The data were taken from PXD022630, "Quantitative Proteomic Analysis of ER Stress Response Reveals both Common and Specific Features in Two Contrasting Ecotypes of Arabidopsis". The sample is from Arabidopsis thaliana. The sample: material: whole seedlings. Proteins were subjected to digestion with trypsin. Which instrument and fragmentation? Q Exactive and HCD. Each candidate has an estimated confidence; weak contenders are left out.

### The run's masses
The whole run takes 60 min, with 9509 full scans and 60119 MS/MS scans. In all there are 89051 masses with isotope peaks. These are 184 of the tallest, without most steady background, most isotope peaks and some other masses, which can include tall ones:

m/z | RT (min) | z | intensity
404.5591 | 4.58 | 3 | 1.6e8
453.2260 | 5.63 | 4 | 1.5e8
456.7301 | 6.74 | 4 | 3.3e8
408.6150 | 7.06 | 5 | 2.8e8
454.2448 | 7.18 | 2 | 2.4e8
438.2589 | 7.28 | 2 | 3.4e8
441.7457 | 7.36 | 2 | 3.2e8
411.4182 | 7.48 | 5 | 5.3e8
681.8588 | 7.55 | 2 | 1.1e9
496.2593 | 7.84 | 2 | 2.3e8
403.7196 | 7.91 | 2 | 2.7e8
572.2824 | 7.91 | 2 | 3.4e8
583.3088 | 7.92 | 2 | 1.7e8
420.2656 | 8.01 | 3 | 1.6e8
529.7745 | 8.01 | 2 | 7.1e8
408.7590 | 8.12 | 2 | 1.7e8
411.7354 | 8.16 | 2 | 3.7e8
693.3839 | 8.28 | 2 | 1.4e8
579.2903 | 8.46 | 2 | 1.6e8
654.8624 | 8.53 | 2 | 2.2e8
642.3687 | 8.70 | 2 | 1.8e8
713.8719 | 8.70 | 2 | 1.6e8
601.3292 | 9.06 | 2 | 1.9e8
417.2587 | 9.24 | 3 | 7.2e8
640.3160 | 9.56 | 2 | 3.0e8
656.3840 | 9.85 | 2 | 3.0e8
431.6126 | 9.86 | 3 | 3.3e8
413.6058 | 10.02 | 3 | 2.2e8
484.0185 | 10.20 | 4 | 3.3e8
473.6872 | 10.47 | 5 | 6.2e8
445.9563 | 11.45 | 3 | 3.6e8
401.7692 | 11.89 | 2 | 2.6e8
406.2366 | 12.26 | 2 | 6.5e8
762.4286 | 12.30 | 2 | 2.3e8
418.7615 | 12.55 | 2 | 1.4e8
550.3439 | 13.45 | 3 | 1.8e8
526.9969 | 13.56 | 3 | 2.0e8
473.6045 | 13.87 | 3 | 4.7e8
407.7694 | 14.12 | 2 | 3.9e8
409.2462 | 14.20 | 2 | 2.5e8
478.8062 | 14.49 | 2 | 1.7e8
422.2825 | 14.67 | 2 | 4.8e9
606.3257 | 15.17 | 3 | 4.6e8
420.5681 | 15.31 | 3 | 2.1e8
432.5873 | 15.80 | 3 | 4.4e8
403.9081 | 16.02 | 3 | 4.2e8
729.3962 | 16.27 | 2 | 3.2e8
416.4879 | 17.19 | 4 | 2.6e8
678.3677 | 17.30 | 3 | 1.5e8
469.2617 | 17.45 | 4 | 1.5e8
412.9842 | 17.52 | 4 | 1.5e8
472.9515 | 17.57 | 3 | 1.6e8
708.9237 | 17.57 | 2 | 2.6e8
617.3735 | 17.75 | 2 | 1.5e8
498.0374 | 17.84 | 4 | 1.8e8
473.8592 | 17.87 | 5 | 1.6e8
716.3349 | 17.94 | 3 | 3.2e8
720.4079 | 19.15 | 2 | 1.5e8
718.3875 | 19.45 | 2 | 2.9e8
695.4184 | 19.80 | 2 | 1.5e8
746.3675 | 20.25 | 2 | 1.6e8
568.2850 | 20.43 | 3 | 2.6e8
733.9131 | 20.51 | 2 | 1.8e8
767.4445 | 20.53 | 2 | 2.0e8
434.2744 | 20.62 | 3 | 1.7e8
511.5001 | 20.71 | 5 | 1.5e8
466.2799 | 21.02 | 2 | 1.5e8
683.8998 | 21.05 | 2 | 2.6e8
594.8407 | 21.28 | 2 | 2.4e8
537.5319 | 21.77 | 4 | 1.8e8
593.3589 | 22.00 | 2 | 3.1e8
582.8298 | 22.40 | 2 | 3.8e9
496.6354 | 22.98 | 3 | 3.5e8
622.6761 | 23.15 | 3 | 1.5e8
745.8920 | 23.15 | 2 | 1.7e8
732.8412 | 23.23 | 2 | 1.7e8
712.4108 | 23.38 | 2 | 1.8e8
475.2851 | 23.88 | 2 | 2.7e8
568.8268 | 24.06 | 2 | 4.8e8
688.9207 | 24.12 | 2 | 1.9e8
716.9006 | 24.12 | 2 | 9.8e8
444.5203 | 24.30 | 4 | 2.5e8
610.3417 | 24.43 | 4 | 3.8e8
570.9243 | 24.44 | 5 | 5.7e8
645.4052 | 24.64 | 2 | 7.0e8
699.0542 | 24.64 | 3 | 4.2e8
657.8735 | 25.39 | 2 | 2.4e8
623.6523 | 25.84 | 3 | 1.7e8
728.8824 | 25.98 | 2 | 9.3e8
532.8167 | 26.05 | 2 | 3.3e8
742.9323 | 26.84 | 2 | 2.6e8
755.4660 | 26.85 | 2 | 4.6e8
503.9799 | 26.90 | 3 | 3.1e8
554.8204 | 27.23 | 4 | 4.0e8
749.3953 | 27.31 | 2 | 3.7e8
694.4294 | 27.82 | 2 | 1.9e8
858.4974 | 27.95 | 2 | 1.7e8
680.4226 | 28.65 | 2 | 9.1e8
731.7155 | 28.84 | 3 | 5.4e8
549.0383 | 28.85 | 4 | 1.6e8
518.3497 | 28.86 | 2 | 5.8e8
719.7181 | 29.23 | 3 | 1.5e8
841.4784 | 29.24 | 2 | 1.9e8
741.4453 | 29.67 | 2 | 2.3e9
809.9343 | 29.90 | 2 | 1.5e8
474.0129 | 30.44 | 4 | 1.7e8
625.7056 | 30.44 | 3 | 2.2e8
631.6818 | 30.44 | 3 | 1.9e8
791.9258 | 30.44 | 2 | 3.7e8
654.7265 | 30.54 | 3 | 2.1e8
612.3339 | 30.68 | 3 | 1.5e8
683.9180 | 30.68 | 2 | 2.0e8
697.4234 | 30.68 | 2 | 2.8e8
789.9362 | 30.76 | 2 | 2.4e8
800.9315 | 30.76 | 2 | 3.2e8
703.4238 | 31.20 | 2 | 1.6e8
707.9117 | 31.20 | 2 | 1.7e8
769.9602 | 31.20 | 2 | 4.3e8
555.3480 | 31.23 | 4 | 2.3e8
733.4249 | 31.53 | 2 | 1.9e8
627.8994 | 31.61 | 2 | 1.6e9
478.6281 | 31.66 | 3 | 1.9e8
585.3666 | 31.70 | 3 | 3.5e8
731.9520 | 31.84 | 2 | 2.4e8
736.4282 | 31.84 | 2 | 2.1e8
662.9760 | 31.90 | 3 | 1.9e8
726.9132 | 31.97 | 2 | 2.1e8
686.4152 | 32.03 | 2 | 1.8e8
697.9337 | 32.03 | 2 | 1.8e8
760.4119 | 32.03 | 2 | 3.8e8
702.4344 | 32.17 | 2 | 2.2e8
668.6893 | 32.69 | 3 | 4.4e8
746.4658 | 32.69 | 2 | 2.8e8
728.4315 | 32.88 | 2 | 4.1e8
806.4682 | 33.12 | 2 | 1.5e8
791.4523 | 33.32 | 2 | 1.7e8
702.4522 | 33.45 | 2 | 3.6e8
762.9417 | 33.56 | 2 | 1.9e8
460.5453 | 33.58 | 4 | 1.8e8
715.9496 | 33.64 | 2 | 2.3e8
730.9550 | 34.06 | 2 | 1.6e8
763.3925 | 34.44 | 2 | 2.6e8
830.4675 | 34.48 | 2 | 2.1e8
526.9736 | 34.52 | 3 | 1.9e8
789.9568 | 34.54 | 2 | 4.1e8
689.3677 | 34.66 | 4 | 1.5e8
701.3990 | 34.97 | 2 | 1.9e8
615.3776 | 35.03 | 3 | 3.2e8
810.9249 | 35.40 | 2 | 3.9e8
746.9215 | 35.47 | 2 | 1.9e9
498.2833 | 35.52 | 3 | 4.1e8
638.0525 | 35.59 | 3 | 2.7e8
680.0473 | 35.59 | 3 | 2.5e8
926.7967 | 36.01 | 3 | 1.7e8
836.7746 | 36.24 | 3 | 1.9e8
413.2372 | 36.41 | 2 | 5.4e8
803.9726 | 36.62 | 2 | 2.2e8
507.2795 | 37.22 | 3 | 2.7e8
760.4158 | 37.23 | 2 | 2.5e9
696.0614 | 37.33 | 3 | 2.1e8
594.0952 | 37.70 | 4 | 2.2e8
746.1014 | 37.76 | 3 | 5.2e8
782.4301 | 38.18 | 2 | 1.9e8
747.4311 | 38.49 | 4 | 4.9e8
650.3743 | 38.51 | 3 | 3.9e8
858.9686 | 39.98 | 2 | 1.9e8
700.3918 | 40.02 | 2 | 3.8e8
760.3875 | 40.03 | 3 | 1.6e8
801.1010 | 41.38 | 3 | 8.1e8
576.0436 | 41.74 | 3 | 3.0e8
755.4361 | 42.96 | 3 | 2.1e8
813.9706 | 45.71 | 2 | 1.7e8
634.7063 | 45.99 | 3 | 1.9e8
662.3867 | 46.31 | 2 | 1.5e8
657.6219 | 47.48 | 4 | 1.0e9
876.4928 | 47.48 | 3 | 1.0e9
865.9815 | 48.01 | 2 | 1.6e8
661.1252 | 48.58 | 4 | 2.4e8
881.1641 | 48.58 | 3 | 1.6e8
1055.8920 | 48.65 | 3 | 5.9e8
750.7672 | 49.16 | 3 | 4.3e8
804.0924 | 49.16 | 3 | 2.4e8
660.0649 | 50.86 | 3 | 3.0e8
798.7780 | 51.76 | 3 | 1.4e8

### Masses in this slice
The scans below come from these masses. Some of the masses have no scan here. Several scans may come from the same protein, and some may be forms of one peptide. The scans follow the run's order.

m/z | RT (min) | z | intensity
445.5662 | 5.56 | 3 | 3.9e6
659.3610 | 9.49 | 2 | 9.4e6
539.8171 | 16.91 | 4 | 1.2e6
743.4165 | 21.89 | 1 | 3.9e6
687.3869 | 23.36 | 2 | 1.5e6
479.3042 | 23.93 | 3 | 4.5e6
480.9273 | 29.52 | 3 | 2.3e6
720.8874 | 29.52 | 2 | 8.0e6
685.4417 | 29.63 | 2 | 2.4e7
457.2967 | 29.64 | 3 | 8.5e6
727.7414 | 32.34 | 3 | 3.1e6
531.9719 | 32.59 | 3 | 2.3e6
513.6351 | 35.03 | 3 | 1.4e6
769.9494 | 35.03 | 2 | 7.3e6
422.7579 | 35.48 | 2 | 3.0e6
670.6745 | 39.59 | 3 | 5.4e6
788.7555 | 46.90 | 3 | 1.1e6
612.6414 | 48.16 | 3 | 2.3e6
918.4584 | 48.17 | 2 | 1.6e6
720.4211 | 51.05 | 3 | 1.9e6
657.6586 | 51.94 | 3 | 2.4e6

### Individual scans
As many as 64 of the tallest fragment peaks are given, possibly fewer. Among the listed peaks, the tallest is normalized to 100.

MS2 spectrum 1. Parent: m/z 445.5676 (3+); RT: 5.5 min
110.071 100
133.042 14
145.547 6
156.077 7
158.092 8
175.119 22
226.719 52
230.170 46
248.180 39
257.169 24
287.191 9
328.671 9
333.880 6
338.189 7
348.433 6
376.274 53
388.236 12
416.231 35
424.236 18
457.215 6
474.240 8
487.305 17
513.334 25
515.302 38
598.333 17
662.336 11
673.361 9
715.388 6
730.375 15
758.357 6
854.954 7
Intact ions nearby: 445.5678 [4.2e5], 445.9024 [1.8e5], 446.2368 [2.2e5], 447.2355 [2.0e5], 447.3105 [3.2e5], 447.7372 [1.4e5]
Call: (tmt)-GEVM(ox)C(cam)HK(tmt)
Confidence: 99%
What each peak is: {"110.071": "imm(H)", "376.274": "y1+", "230.170": "cleaved tag", "515.302": "b3+", "416.231": "b2+", "513.334": "y2+", "257.169": "y2++", "424.236": "prec-CH4SO+++", "598.333": "b4-CH4SO+", "487.305": "a3+", "133.042": "imm(C(cam))", "388.236": "a2+", "662.336": "b4+", "287.191": "b1+", "673.361": "y3+", "328.671": "y3-NH3++", "758.357": "b5-CH4SO+"}

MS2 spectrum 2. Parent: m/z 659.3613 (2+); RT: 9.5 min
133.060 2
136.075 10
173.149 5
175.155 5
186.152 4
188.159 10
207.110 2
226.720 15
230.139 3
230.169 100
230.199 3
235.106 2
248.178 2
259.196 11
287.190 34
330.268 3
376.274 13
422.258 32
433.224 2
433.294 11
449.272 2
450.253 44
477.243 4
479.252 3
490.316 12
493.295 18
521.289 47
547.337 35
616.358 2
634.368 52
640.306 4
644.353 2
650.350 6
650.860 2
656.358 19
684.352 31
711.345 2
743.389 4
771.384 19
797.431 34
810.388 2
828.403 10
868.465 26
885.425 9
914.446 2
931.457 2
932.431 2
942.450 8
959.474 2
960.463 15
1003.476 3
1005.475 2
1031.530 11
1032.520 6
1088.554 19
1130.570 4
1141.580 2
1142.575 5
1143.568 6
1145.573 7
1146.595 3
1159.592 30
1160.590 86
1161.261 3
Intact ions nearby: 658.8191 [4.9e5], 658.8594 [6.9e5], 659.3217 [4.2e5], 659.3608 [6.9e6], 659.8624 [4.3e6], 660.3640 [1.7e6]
Call: (tmt)-GYAYSGGGK(tmt)
Confidence: 99%
What each peak is: {"230.169": "cleaved tag", "634.368": "y5+", "521.289": "b3+", "450.253": "b2+", "547.337": "y4+", "287.190": "b1+", "797.431": "y6+", "422.258": "a2+", "684.352": "b4+", "868.465": "y7+", "771.384": "b5+", "656.358": "a4+", "493.295": "a3+", "376.274": "y1+", "490.316": "y3+", "259.196": "a1+", "1031.530": "y8+", "433.294": "y2+", "828.403": "b6+", "136.075": "imm(Y)", "885.425": "b7+", "942.450": "b8+", "650.350": "prec-H2O++", "1032.520": "y8+ isotope", "743.389": "a5+", "650.860": "prec-H2O++ isotope", "207.110": "int YA-CO", "810.388": "b6-H2O+", "235.106": "int YA", "616.358": "y5-H2O+", "914.446": "a8+"}

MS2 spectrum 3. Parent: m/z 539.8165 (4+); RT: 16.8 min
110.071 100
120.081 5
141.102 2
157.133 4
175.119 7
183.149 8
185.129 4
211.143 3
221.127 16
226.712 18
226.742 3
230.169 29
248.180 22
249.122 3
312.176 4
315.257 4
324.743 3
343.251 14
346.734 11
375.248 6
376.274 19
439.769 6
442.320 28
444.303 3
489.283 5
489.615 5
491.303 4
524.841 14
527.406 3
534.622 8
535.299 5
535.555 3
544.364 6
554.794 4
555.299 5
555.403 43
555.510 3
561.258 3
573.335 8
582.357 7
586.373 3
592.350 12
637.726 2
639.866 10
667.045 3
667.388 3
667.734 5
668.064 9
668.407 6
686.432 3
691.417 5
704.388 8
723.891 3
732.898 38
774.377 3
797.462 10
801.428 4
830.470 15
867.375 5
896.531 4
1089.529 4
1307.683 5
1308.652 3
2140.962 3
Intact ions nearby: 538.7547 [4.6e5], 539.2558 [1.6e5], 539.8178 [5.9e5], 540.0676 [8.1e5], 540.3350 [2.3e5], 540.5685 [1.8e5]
Call: (tmt)-IVLHGEDDK(tmt)VTDK(tmt)
Confidence: 99%
What each peak is: {"110.071": "imm(H)", "555.403": "b3+", "732.898": "y9++", "230.169": "cleaved tag", "442.320": "b2+", "376.274": "y1+", "524.841": "y5++", "343.251": "b1+", "592.350": "y3+", "346.734": "b4++", "639.866": "y7++", "534.622": "y10+++", "704.388": "y8++", "582.357": "y6++", "439.769": "b6++", "375.248": "b5++", "691.417": "y4+", "555.299": "b8++ isotope", "489.615": "b9+++ isotope", "489.283": "b9+++", "801.428": "y10++", "491.303": "y2+", "554.794": "b8++", "315.257": "a1+", "723.891": "y9-H2O++", "535.555": "prec-NH3++++", "527.406": "a3+"}

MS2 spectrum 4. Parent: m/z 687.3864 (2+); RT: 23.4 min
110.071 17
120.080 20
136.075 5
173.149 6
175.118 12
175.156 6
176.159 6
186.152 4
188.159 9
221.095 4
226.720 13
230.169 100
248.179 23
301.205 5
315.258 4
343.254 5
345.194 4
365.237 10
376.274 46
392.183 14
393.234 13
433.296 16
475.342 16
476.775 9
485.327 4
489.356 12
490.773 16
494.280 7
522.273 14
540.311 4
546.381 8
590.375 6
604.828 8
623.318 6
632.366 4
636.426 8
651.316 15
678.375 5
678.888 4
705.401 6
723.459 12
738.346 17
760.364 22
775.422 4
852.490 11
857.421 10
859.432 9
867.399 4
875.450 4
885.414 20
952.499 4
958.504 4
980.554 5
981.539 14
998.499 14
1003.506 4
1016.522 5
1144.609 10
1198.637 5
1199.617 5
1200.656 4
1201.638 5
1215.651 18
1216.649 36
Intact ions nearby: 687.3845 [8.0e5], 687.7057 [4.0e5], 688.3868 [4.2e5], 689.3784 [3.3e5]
Call: (tmt)-YEESFIK(tmt)
Confidence: 99%
What each peak is: {"230.169": "cleaved tag", "376.274": "y1+", "120.080": "imm(F)", "885.414": "b5+", "738.346": "b4+", "651.316": "b3+", "981.539": "y6+", "998.499": "b6+", "522.273": "b2+", "393.234": "b1+", "723.459": "y4+", "489.356": "y2+", "852.490": "y5+", "857.421": "a5+", "365.237": "a1+", "636.426": "y3+", "494.280": "a2+", "623.318": "a3+", "678.375": "prec-H2O++", "136.075": "imm(Y)", "678.888": "prec-H2O++ isotope", "867.399": "b5-H2O+"}
Apparently also in the isolation window: (tmt)-SPGSSDVVVQNESLLSGR (3+, m/z 687.36): y1+ 175.118, y6+ 632.366, b6+ 760.364, b7+ 859.432, y8+ 875.450, b8+ 958.504, y9+ 1003.506, y11+ 1201.638

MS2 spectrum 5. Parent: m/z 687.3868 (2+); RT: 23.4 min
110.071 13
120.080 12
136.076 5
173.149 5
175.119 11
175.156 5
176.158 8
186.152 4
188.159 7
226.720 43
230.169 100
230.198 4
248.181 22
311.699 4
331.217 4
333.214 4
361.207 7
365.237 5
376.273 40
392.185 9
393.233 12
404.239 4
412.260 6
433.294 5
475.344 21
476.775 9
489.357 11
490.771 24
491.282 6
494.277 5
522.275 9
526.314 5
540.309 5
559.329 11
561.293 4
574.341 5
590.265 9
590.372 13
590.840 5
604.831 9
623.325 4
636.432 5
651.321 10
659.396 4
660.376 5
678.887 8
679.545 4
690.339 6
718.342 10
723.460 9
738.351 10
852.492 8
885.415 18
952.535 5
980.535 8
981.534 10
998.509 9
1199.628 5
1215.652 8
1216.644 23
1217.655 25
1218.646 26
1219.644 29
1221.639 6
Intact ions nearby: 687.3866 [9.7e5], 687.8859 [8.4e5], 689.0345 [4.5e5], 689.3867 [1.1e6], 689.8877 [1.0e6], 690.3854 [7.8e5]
The same precursor as scan 4 and at about the same time. Shared peaks include scan 4's b5+, b6+, y1+, y2+, y3+, y4+, y5+ and y6+.
Call: (tmt)-YEESFIK(tmt)
Confidence: 99%
What each peak is: {"230.169": "cleaved tag", "376.273": "y1+", "885.415": "b5+", "393.233": "b1+", "120.080": "imm(F)", "489.357": "y2+", "981.534": "y6+", "738.351": "b4+", "651.321": "b3+", "723.460": "y4+", "998.509": "b6+", "522.275": "b2+", "678.887": "prec-NH3++", "852.492": "y5+", "491.282": "y6++", "365.237": "a1+", "136.076": "imm(Y)", "494.277": "a2+", "636.432": "y3+", "623.325": "a3+"}

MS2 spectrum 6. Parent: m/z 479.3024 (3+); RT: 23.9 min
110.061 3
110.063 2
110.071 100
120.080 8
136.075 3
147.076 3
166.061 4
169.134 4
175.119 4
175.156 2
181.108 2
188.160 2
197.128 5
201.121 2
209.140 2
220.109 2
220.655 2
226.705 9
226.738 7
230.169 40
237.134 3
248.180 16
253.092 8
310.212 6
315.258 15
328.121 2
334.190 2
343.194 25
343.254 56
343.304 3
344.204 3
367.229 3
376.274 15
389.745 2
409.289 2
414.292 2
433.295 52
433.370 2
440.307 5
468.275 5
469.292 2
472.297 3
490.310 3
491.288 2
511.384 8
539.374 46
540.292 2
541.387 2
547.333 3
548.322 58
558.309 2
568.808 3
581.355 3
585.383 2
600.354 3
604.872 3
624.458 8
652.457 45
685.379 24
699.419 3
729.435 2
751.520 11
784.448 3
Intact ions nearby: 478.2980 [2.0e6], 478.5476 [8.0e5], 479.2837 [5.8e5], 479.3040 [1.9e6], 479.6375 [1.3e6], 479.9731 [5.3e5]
Call: (tmt)-IPVLVHDGK(tmt)
Confidence: 99%
What each peak is: {"110.071": "imm(H)", "548.322": "y3+", "343.254": "b1+", "433.295": "y2+", "539.374": "b3+", "652.457": "b4+", "230.169": "cleaved tag", "343.194": "y4++", "685.379": "y4+", "315.258": "a1+", "376.274": "y1+", "751.520": "b5+", "253.092": "int HD", "624.458": "a4+", "310.212": "int PVL", "440.307": "b2+", "197.128": "int PV", "169.134": "int PV-CO", "784.448": "y5+", "547.333": "y8++", "237.134": "int VH", "334.190": "y4-H2O++", "209.140": "int VH-CO"}

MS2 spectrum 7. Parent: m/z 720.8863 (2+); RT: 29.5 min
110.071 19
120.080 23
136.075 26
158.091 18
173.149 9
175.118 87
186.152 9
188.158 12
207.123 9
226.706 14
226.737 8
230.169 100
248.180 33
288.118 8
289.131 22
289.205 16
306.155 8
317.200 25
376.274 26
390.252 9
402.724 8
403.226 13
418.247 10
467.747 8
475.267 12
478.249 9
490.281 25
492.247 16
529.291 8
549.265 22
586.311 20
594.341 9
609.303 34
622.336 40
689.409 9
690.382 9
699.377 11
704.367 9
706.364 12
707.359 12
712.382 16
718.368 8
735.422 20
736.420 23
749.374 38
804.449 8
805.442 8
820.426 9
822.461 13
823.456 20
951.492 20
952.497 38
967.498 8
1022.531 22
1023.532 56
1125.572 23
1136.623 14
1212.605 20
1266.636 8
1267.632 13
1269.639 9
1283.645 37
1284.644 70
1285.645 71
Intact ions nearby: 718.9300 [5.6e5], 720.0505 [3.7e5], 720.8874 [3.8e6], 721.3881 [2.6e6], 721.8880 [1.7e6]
Call: (tmt)-STGFISEAIMR
Confidence: 99%
What each peak is: {"230.169": "cleaved tag", "175.118": "y1+", "1023.532": "y9+", "622.336": "b4+", "490.281": "y4+", "317.200": "b1+", "120.080": "imm(F)", "289.131": "y2-NH3+", "1022.531": "b8+", "951.492": "b7+", "735.422": "b5+", "158.091": "y1-NH3+", "712.382": "prec-NH3++", "289.205": "a1+", "822.461": "b6+", "475.267": "b3+", "706.364": "y6+", "418.247": "b2+", "594.341": "a4+", "390.252": "a2+", "306.155": "y2+", "804.449": "b6-H2O+", "1266.636": "b10+", "288.118": "int SEA"}

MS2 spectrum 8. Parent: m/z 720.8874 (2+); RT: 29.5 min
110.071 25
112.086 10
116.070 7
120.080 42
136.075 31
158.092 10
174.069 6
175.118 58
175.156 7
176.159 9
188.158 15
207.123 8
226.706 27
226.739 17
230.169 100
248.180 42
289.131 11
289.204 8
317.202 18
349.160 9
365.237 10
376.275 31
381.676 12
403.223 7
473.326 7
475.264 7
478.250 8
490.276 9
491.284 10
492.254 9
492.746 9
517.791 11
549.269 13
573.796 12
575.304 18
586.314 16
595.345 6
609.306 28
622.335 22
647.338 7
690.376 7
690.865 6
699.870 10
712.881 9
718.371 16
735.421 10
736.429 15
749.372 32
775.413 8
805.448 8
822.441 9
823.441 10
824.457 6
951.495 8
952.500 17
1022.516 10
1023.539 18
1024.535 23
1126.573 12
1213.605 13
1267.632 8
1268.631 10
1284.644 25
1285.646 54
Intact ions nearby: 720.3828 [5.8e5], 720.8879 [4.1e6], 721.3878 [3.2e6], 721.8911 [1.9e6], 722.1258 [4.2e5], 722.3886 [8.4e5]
The same precursor as scan 7 and at about the same time. Recurring here: scan 7's b3+, b4+, b5+, b7+, b8+, y1+, y4+ and y9+.
Call: (tmt)-STGFISEAIMR
Confidence: 99%
What each peak is: {"230.169": "cleaved tag", "175.118": "y1+", "120.080": "imm(F)", "1024.535": "y9+ isotope", "622.335": "b4+", "1023.539": "y9+", "317.202": "b1+", "289.131": "y2-NH3+", "735.421": "b5+", "158.092": "y1-NH3+", "1022.516": "b8+", "112.086": "imm(R-NH3)", "490.276": "y4+", "822.441": "b6+", "289.204": "a1+", "951.495": "b7+", "475.264": "b3+"}

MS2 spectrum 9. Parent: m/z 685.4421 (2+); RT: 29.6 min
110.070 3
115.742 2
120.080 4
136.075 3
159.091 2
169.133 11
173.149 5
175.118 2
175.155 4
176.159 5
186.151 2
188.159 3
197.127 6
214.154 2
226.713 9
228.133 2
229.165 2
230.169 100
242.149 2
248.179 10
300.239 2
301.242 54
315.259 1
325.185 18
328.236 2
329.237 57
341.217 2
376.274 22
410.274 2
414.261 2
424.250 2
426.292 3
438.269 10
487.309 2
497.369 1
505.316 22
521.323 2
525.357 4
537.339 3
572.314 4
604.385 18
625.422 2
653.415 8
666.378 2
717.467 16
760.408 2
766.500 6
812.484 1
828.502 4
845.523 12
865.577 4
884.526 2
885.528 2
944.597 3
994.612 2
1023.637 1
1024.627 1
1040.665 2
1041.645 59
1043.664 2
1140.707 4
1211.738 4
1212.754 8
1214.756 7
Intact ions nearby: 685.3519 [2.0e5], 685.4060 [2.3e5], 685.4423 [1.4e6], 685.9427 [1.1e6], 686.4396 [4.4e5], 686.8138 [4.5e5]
Call: (tmt)-VPVQLVEK(tmt)
Confidence: 99%
What each peak is: {"230.169": "cleaved tag", "1041.645": "y7+", "329.237": "b1+", "301.242": "a1+", "505.316": "y2+", "376.274": "y1+", "325.185": "int PVQ", "604.385": "y3+", "717.467": "y4+", "845.523": "y5+", "169.133": "int PV-CO", "438.269": "int PVQL", "653.415": "b4+", "197.127": "int PV", "766.500": "b5+", "828.502": "y5-NH3+", "525.357": "b3+", "944.597": "y6+", "426.292": "b2+", "537.339": "int PVQLV", "666.378": "int PVQLVE", "242.149": "int QL", "214.154": "int QL-CO", "994.612": "b7+", "228.133": "int VQ", "341.217": "int VQL", "414.261": "y5-H2O++", "521.323": "y7++", "625.422": "a4+", "487.309": "y2-H2O+", "1023.637": "y7-H2O+", "1024.627": "y7-NH3+"}

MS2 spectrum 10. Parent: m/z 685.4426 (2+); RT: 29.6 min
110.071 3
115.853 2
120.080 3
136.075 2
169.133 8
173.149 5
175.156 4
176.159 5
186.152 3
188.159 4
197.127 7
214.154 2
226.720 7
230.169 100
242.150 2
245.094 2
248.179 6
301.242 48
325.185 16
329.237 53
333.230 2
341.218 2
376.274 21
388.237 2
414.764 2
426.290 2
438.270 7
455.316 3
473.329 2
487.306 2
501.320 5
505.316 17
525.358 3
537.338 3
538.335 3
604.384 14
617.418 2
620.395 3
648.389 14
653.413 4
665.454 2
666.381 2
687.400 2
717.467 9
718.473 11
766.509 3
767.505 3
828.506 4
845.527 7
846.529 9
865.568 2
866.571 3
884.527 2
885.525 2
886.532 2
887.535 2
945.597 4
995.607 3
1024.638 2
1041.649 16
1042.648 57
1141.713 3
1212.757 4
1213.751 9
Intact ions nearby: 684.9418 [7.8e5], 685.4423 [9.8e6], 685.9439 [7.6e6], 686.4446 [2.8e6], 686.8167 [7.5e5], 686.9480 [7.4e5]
The same precursor as scan 9 and at about the same time. The peaks in common include scan 9's b3+, b4+, y1+, y2+, y3+, y4+, y5+ and y7+.
Call: (tmt)-VPVQLVEK(tmt)
Confidence: 99%
What each peak is: {"230.169": "cleaved tag", "329.237": "b1+", "301.242": "a1+", "376.274": "y1+", "505.316": "y2+", "325.185": "int PVQ", "1041.649": "y7+", "604.384": "y3+", "717.467": "y4+", "438.270": "int PVQL", "845.527": "y5+", "653.413": "b4+", "828.506": "y5-NH3+", "537.338": "int PVQLV", "525.358": "b3+", "426.290": "b2+", "487.306": "y2-H2O+", "341.218": "int VQL", "865.568": "b6+", "666.381": "int PVQLVE"}

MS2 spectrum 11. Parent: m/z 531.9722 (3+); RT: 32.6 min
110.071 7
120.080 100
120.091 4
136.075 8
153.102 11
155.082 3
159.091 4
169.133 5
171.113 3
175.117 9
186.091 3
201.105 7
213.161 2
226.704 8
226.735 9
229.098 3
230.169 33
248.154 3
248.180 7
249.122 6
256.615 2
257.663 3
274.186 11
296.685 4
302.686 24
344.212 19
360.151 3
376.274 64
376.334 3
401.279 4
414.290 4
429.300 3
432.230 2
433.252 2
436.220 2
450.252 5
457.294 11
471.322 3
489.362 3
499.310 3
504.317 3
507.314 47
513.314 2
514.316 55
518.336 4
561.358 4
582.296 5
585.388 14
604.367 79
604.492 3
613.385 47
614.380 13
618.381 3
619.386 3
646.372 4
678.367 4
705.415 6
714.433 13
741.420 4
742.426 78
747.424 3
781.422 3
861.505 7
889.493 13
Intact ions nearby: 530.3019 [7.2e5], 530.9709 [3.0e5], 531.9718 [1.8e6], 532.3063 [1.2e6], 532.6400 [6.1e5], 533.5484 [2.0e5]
Call: (tmt)-NLGVEFTPMK(tmt)
Confidence: 99%
What each peak is: {"120.080": "imm(F)", "604.367": "y3+", "742.426": "b5+", "376.274": "y1+", "514.316": "b3+", "507.314": "y2+", "613.385": "b4+", "230.169": "cleaved tag", "302.686": "y3++", "344.212": "b1+", "585.388": "a4+", "889.493": "b6+", "714.433": "a5+", "614.380": "b4+ isotope", "457.294": "b2+", "861.505": "a6+", "201.105": "int PM-CO", "705.415": "y4+", "249.122": "int FT", "229.098": "int PM", "429.300": "a2+", "171.113": "int LG"}

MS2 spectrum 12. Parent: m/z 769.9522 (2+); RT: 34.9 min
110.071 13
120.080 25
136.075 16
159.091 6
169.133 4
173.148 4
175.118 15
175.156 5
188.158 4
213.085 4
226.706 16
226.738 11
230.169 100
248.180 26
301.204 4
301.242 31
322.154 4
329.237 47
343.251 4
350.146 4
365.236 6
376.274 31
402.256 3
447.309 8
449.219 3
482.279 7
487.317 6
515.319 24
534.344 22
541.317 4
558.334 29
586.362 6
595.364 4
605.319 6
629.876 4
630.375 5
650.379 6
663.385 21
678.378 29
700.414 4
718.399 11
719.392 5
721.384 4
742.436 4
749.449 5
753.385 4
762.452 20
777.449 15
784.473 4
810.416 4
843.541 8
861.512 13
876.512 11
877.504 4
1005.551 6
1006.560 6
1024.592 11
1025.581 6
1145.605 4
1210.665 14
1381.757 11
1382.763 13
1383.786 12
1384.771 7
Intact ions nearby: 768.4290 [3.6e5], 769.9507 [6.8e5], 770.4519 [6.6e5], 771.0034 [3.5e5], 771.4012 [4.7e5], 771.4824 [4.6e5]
Call: (tmt)-VWYVVESAK(tmt)
Confidence: 99%
What each peak is: {"230.169": "cleaved tag", "329.237": "b1+", "301.242": "a1+", "376.274": "y1+", "678.378": "b3+", "515.319": "b2+", "534.344": "y3+", "663.385": "y4+", "762.452": "y5+", "136.075": "imm(Y)", "777.449": "b4+", "1210.665": "y8+", "861.512": "y6+", "1024.592": "y7+", "876.512": "b5+", "447.309": "y2+", "1006.560": "y7-H2O+", "1005.551": "b6+", "159.091": "imm(W)", "650.379": "a3+", "487.317": "a2+", "1025.581": "y7+ isotope", "749.449": "a4+", "877.504": "b5+ isotope", "350.146": "int WY", "322.154": "int WY-CO", "1145.605": "b8-H2O+", "449.219": "int WYV"}

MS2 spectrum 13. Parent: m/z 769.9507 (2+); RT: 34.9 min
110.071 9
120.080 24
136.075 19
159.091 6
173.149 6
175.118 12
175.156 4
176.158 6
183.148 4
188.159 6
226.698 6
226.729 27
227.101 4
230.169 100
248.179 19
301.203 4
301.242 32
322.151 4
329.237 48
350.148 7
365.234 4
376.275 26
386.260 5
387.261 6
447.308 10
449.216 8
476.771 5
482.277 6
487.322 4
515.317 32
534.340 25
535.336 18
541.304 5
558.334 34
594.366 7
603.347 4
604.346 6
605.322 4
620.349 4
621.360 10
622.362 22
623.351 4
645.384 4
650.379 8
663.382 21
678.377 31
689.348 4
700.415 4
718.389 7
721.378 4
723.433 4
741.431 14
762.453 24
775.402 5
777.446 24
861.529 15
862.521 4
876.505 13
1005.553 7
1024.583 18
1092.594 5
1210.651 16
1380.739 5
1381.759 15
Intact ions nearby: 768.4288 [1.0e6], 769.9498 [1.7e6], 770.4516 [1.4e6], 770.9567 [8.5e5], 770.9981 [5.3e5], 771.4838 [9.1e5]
Same precursor as scan 12 and at about the same time. Shared peaks include scan 12's y1+, y2+, y3+, y4+, y5+, y6+, y7+ and y8+.
Call: (tmt)-VWYVVESAK(tmt)
Confidence: 99%
What each peak is: {"230.169": "cleaved tag", "329.237": "b1+", "515.317": "b2+", "301.242": "a1+", "678.377": "b3+", "376.275": "y1+", "534.340": "y3+", "777.446": "b4+", "762.453": "y5+", "663.382": "y4+", "136.075": "imm(Y)", "535.336": "y3+ isotope", "1024.583": "y7+", "1210.651": "y8+", "861.529": "y6+", "876.505": "b5+", "447.308": "y2+", "650.379": "a3+", "449.216": "int WYV", "1005.553": "b6+", "350.148": "int WY", "159.091": "imm(W)", "1092.594": "b7+", "862.521": "y6+ isotope", "487.322": "a2+", "322.151": "int WY-CO", "645.384": "y4-H2O+"}

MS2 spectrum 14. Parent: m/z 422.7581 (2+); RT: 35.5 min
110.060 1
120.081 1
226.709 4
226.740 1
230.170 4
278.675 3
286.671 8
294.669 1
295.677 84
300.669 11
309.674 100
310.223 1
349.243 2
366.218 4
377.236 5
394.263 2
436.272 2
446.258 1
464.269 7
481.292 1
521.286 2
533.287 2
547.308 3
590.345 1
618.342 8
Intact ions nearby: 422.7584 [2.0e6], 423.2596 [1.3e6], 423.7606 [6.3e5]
Call: no reliable match

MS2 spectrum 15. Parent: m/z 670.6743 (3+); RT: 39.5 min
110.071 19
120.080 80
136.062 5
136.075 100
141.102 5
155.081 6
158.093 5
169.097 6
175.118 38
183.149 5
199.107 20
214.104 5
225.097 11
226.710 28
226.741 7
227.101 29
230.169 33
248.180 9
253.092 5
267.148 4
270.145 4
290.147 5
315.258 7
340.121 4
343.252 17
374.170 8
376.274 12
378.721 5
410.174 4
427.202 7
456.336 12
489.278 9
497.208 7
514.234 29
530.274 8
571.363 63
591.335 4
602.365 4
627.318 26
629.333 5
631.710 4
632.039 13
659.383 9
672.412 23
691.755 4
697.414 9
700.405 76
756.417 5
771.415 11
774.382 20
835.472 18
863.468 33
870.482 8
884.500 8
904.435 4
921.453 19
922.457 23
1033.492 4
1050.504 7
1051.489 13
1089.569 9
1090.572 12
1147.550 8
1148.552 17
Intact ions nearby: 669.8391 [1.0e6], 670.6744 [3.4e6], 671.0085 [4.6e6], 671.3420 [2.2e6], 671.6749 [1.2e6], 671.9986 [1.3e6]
Call: (tmt)-LLDEYPEFFISHDR
Confidence: 99%
What each peak is: {"136.075": "imm(Y)", "120.080": "imm(F)", "700.405": "b4+", "571.363": "b3+", "175.118": "y1+", "863.468": "b5+", "230.169": "cleaved tag", "227.101": "int PE", "514.234": "y4+", "627.318": "y5+", "672.412": "a4+", "774.382": "y6+", "199.107": "int PE-CO", "921.453": "y7+", "110.071": "imm(H)", "835.472": "a5+", "343.252": "b1+", "456.336": "b2+", "1090.572": "b7+ isotope", "225.097": "int SH", "1089.569": "b7+", "374.170": "int PEF", "1147.550": "y9+", "497.208": "y4-NH3+", "315.258": "a1+", "427.202": "y3+", "1050.504": "y8+", "253.092": "int HD", "290.147": "y2+", "214.104": "y3++", "158.093": "y1-NH3+", "410.174": "y3-NH3+", "340.121": "int SHD", "904.435": "y7-NH3+"}

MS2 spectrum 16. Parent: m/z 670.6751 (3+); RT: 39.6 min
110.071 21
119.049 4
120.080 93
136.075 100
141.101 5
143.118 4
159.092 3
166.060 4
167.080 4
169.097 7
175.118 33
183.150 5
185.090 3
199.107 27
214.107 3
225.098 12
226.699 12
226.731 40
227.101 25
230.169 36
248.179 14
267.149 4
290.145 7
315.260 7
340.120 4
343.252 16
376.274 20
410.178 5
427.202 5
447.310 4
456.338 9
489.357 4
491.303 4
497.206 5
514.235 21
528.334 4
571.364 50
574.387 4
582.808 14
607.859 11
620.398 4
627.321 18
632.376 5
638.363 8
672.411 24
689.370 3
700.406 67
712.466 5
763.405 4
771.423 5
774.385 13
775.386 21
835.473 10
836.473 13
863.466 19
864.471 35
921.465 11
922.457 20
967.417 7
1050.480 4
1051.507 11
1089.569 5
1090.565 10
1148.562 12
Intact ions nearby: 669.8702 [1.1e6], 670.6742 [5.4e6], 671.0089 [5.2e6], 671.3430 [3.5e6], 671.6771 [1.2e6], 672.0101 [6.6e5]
The same precursor as scan 15 and at about the same time. Recurring here: that scan's y2+, y3+, y3++, y4+, y5+, y6+, y7+ and y8+.
Call: (tmt)-LLDEYPEFFISHDR
Confidence: 99%
What each peak is: {"136.075": "imm(Y)", "120.080": "imm(F)", "700.406": "b4+", "571.364": "b3+", "230.169": "cleaved tag", "175.118": "y1+", "199.107": "int PE-CO", "227.101": "int PE", "672.411": "a4+", "110.071": "imm(H)", "514.235": "y4+", "863.466": "b5+", "627.321": "y5+", "343.252": "b1+", "774.385": "y6+", "225.098": "int SH", "921.465": "y7+", "835.473": "a5+", "456.338": "b2+", "315.260": "a1+", "290.145": "y2+", "497.206": "y4-NH3+", "427.202": "y3+", "1089.569": "b7+", "410.178": "y3-NH3+", "1050.480": "y8+", "340.120": "int SHD", "214.107": "y3++"}

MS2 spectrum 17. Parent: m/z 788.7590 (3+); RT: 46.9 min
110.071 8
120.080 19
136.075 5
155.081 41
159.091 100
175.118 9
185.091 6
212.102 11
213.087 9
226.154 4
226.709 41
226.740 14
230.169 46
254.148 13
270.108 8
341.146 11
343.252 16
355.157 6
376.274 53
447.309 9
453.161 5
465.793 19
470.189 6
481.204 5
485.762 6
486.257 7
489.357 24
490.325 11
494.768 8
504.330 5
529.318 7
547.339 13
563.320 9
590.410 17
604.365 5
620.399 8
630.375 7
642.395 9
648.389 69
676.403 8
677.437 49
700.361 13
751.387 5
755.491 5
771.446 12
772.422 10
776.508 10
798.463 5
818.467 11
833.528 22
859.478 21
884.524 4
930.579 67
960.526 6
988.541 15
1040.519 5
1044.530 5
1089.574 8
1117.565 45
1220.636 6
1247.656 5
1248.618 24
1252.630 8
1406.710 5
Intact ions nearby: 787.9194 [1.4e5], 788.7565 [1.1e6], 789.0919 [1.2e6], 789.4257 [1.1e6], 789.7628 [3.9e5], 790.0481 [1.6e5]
Call: (tmt)-LFGTPNEEMWPGVSTLK(tmt)
Confidence: 99%
What each peak is: {"159.091": "imm(W)", "648.389": "b4+", "930.579": "y7+", "376.274": "y1+", "677.437": "y4+", "230.169": "cleaved tag", "1117.565": "b8+", "155.081": "int PG", "1248.618": "b9+", "489.357": "y2+", "833.528": "y6+", "859.478": "b6+", "465.793": "y7++", "120.080": "imm(F)", "590.410": "y3+", "343.252": "b1+", "988.541": "b7+", "547.339": "b3+", "254.148": "int PGV", "212.102": "int PN", "490.325": "b2+", "341.146": "int PNE", "776.508": "y5+", "620.399": "a4+", "1089.574": "a8+", "630.375": "b4-H2O+", "470.189": "int PNEE", "960.526": "a7+"}

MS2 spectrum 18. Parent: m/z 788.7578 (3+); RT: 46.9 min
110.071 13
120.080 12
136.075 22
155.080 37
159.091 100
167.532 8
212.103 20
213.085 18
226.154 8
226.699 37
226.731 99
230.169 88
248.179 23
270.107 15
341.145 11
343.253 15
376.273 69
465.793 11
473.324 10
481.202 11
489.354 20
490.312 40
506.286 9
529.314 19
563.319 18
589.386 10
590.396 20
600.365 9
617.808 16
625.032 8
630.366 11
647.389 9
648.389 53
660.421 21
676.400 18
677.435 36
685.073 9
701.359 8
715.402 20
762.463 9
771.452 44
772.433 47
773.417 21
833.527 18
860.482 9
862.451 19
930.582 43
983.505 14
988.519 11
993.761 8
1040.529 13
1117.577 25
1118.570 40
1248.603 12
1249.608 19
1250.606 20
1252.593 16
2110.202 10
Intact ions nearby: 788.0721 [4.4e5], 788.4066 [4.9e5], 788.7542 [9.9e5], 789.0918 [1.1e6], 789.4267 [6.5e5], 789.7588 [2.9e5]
The same precursor as scan 17 and at about the same time. Shared peaks include that scan's b9+, y1+, y2+, y3+, y4+, y6+, y7+ and y7++.
Call: (tmt)-LFGTPNEEMWPGVSTLK(tmt)
Confidence: 99%
What each peak is: {"159.091": "imm(W)", "230.169": "cleaved tag", "376.273": "y1+", "648.389": "b4+", "930.582": "y7+", "490.312": "b2+", "677.435": "y4+", "1117.577": "b8+", "660.421": "y4-NH3+", "489.354": "y2+", "590.396": "y3+", "833.527": "y6+", "343.253": "b1+", "1248.603": "b9+", "120.080": "imm(F)", "988.519": "b7+", "465.793": "y7++", "341.145": "int PNE", "630.366": "b4-H2O+"}

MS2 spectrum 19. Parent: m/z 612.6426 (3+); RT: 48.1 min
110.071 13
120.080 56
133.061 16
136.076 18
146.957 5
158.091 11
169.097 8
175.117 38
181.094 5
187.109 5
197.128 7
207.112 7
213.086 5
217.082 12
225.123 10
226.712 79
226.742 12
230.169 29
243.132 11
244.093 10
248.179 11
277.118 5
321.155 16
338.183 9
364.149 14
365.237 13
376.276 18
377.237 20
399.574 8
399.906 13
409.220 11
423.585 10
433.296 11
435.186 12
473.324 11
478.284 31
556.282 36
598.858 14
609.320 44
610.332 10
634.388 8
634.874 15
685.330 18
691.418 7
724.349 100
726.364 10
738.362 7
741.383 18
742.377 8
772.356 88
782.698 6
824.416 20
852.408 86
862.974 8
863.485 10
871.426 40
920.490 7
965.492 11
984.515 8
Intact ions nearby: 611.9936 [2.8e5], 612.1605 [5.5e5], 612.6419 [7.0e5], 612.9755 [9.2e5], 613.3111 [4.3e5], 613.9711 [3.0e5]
Call: (tmt)-FTMDQLVSEFAYR
Confidence: 99%
What each peak is: {"724.349": "b4+", "772.356": "y6+", "852.408": "b5+", "120.080": "imm(F)", "609.320": "b3+", "871.426": "y7+", "175.117": "y1+", "556.282": "y4+", "478.284": "b2+", "230.169": "cleaved tag", "824.416": "a5+", "377.237": "b1+", "685.330": "y5+", "136.076": "imm(Y)", "321.155": "y2-NH3+", "364.149": "int SEF", "217.082": "int SE", "435.186": "int SEFA", "158.091": "y1-NH3+", "965.492": "b6+", "409.220": "y3+", "244.093": "int DQ", "610.332": "b3+ isotope", "338.183": "y2+", "984.515": "y8+", "169.097": "int VS-H2O", "277.118": "int EF", "187.109": "int VS"}

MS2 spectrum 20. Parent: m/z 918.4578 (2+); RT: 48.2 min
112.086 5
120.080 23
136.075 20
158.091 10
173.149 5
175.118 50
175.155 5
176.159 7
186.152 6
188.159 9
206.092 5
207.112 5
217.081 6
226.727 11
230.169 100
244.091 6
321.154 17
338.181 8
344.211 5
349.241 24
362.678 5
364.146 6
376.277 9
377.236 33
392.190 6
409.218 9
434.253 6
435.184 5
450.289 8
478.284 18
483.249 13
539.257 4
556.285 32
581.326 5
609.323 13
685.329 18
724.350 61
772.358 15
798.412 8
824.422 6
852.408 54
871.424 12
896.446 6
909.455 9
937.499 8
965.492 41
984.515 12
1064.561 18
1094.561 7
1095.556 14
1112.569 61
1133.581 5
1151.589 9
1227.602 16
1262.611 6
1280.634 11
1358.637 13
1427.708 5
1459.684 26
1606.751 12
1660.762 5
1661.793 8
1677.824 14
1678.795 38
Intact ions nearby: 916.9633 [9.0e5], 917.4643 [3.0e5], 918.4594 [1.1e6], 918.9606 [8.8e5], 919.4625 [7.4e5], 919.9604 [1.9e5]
The same neutral mass as scan 19, in a different charge state and at about the same time. Shared peaks include that scan's y1+, y2+, y3+, y4+, y5+, y6+, y7+ and y8+.
Call: (tmt)-FTMDQLVSEFAYR
Confidence: 99%
What each peak is: {"230.169": "cleaved tag", "724.350": "b4+", "1112.569": "y9+", "852.408": "b5+", "175.118": "y1+", "965.492": "b6+", "377.236": "b1+", "556.285": "y4+", "1459.684": "y12+", "349.241": "a1+", "120.080": "imm(F)", "136.075": "imm(Y)", "478.284": "b2+", "685.329": "y5+", "1064.561": "b7+", "321.154": "y2-NH3+", "1227.602": "y10+", "772.358": "y6+", "609.323": "b3+", "1358.637": "y11+", "984.515": "y8+", "871.424": "y7+", "1280.634": "b9+", "158.091": "y1-NH3+", "1151.589": "b8+", "909.455": "prec-H2O++", "409.218": "y3+", "338.181": "y2+", "450.289": "a2+", "1661.793": "b12+", "937.499": "a6+", "1094.561": "y9-H2O+", "392.190": "y3-NH3+", "824.422": "a5+", "364.146": "int SEF", "244.091": "int DQ", "217.081": "int SE", "1427.708": "b10+", "435.184": "int SEFA", "1133.581": "b8-H2O+", "112.086": "imm(R-NH3)", "581.326": "a3+", "539.257": "y4-NH3+"}

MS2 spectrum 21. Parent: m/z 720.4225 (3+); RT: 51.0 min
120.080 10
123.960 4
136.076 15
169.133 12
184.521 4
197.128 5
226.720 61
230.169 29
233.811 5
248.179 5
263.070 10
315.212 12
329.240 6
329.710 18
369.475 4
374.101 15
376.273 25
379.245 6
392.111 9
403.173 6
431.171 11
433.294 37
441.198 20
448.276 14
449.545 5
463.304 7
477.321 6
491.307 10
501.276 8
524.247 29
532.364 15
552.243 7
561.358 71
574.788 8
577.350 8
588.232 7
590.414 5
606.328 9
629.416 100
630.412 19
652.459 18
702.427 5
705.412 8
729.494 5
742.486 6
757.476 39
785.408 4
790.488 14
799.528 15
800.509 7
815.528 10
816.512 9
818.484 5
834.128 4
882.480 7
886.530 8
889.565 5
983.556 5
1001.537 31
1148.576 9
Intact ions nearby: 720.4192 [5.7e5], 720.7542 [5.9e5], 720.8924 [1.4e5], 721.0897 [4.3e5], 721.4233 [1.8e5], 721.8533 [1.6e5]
Call: (tmt)-FALPVEDM(ox)VLGLPVGK(tmt)
Confidence: 99%
What each peak is: {"629.416": "y4+", "561.358": "b3+", "757.476": "b5+", "433.294": "y2+", "1001.537": "b7+", "230.169": "cleaved tag", "376.273": "y1+", "441.198": "int PVED", "630.412": "y4+ isotope", "374.101": "int EDM(ox)-H2O", "532.364": "y3+", "799.528": "y6+", "448.276": "b2+", "315.212": "y4++", "169.133": "int PV-CO", "120.080": "imm(F)", "263.070": "int DM(ox)", "392.111": "int EDM(ox)", "1148.576": "b8+", "886.530": "b6+", "588.232": "int PVEDM(ox)", "742.486": "y5+", "197.128": "int PV", "983.556": "b7-H2O+", "729.494": "a5+"}

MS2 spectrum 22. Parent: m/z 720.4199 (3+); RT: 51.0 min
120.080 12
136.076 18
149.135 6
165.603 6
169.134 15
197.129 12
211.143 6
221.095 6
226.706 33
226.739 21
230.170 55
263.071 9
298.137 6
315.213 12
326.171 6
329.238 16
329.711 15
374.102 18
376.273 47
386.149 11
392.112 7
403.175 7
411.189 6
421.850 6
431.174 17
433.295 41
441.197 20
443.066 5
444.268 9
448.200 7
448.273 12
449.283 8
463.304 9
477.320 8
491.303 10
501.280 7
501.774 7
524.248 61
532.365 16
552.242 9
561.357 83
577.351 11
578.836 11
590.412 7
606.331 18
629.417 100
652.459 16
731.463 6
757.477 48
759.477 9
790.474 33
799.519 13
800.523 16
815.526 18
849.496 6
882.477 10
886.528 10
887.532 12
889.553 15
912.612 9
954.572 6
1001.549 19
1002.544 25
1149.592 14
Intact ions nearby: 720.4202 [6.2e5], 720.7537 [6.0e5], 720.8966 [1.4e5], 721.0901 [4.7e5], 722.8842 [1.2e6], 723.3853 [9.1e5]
Same precursor as scan 21 and at about the same time. Recurring here: that scan's b6+, b7+, y1+, y2+, y3+, y4+, y4++ and y6+.
Call: (tmt)-FALPVEDM(ox)VLGLPVGK(tmt)
Confidence: 99%
What each peak is: {"629.417": "y4+", "561.357": "b3+", "230.170": "cleaved tag", "757.477": "b5+", "376.273": "y1+", "433.295": "y2+", "441.197": "int PVED", "1001.549": "b7+", "374.102": "int EDM(ox)-H2O", "532.365": "y3+", "799.519": "y6+", "120.080": "imm(F)", "315.213": "y4++", "448.273": "b2+", "886.528": "b6+", "912.612": "y7+", "392.112": "int EDM(ox)", "326.171": "int PVE"}

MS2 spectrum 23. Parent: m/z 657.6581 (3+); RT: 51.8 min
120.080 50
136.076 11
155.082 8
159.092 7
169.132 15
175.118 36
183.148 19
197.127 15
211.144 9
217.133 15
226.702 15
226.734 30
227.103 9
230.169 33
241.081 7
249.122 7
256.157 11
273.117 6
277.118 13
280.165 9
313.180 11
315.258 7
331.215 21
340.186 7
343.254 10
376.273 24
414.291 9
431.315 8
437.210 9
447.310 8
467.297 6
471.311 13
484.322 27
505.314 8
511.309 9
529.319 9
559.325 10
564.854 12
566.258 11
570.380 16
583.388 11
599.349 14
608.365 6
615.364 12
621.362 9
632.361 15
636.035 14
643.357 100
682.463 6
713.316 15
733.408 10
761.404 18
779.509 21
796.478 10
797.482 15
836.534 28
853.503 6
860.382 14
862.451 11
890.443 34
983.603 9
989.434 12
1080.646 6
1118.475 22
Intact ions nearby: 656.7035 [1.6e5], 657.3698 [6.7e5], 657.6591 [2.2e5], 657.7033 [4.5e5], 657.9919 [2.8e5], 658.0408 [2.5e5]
Call: (tmt)-TPTNPLEEFFEFDR
Confidence: 99%
What each peak is: {"643.357": "b4+", "120.080": "imm(F)", "175.118": "y1+", "230.169": "cleaved tag", "1118.475": "y8+", "331.215": "b1+", "713.316": "y5+", "860.382": "y6+", "989.434": "y7+", "615.364": "a4+", "566.258": "y4+", "437.210": "y3+", "511.309": "b3-H2O+", "529.319": "b3+", "340.186": "int PLE", "273.117": "y2-NH3+", "853.503": "b6+"}

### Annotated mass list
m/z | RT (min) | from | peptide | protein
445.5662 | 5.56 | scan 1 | (tmt)-GEVM(ox)C(cam)HK(tmt) | GCD1
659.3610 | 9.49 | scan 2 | (tmt)-GYAYSGGGK(tmt) | NIA2 (or a close relative)
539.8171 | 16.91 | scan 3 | (tmt)-IVLHGEDDK(tmt)VTDK(tmt) | Serine aminopeptidase S33 domain-containing protein (A0A654F5J5)
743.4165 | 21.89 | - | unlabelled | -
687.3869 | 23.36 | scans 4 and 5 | (tmt)-YEESFIK(tmt) | Serine aminopeptidase S33 domain-containing protein (A0A654F5J5)
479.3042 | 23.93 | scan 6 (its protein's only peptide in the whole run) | (tmt)-IPVLVHDGK(tmt) | GSTU10 (rests on one peptide)
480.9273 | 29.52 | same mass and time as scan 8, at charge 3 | (tmt)-STGFISEAIMR | NIA2
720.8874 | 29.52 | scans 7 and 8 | (tmt)-STGFISEAIMR | NIA2
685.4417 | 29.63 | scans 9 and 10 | (tmt)-VPVQLVEK(tmt) | NIA2
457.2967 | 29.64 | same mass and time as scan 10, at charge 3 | (tmt)-VPVQLVEK(tmt) | NIA2
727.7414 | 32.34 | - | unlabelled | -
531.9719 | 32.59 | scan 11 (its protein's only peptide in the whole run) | (tmt)-NLGVEFTPMK(tmt) | NAD-dependent epimerase/dehydratase domain-containing protein (A0A178WBP0) (rests on one peptide)
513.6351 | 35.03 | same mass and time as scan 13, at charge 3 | (tmt)-VWYVVESAK(tmt) | NIA2
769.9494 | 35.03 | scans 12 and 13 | (tmt)-VWYVVESAK(tmt) | NIA2
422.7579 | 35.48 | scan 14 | unlabelled | -
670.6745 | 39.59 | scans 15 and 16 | (tmt)-LLDEYPEFFISHDR | GCD1
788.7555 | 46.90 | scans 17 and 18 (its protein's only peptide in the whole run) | (tmt)-LFGTPNEEMWPGVSTLK(tmt) | CDKB2-1 (rests on one peptide)
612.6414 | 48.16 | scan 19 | (tmt)-FTMDQLVSEFAYR | NIA2
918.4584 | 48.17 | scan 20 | (tmt)-FTMDQLVSEFAYR | NIA2
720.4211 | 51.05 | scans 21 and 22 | (tmt)-FALPVEDM(ox)VLGLPVGK(tmt) | NIA2
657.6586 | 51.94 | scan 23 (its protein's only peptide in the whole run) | (tmt)-TPTNPLEEFFEFDR | F24B9.7 (rests on one peptide)

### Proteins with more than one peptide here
- Scans 1, 15 and 16: 2 peptides of Small ribosomal subunit protein mS75 (GCD1, Q9LVA9). These scans cover residues 244-257 and 316-322 of its 420 residues.
- Scans 2, 7, 8, 9, 10, 12, 13, 19, 20, 21 and 22: 6 peptides of Nitrate reductase [NADH] 2 (NIA2, P11035). These scans cover residues 171-183, 391-399, 663-670, 682-697, 849-857 and 863-873 of its 917 residues. 1 of the peptides could also come from a close relative.
- Scans 3, 4 and 5: 2 peptides of Serine aminopeptidase S33 domain-containing protein (AN1_LOCUS10407, A0A654F5J5). These scans cover residues 20-26 and 242-254 of its 327 residues.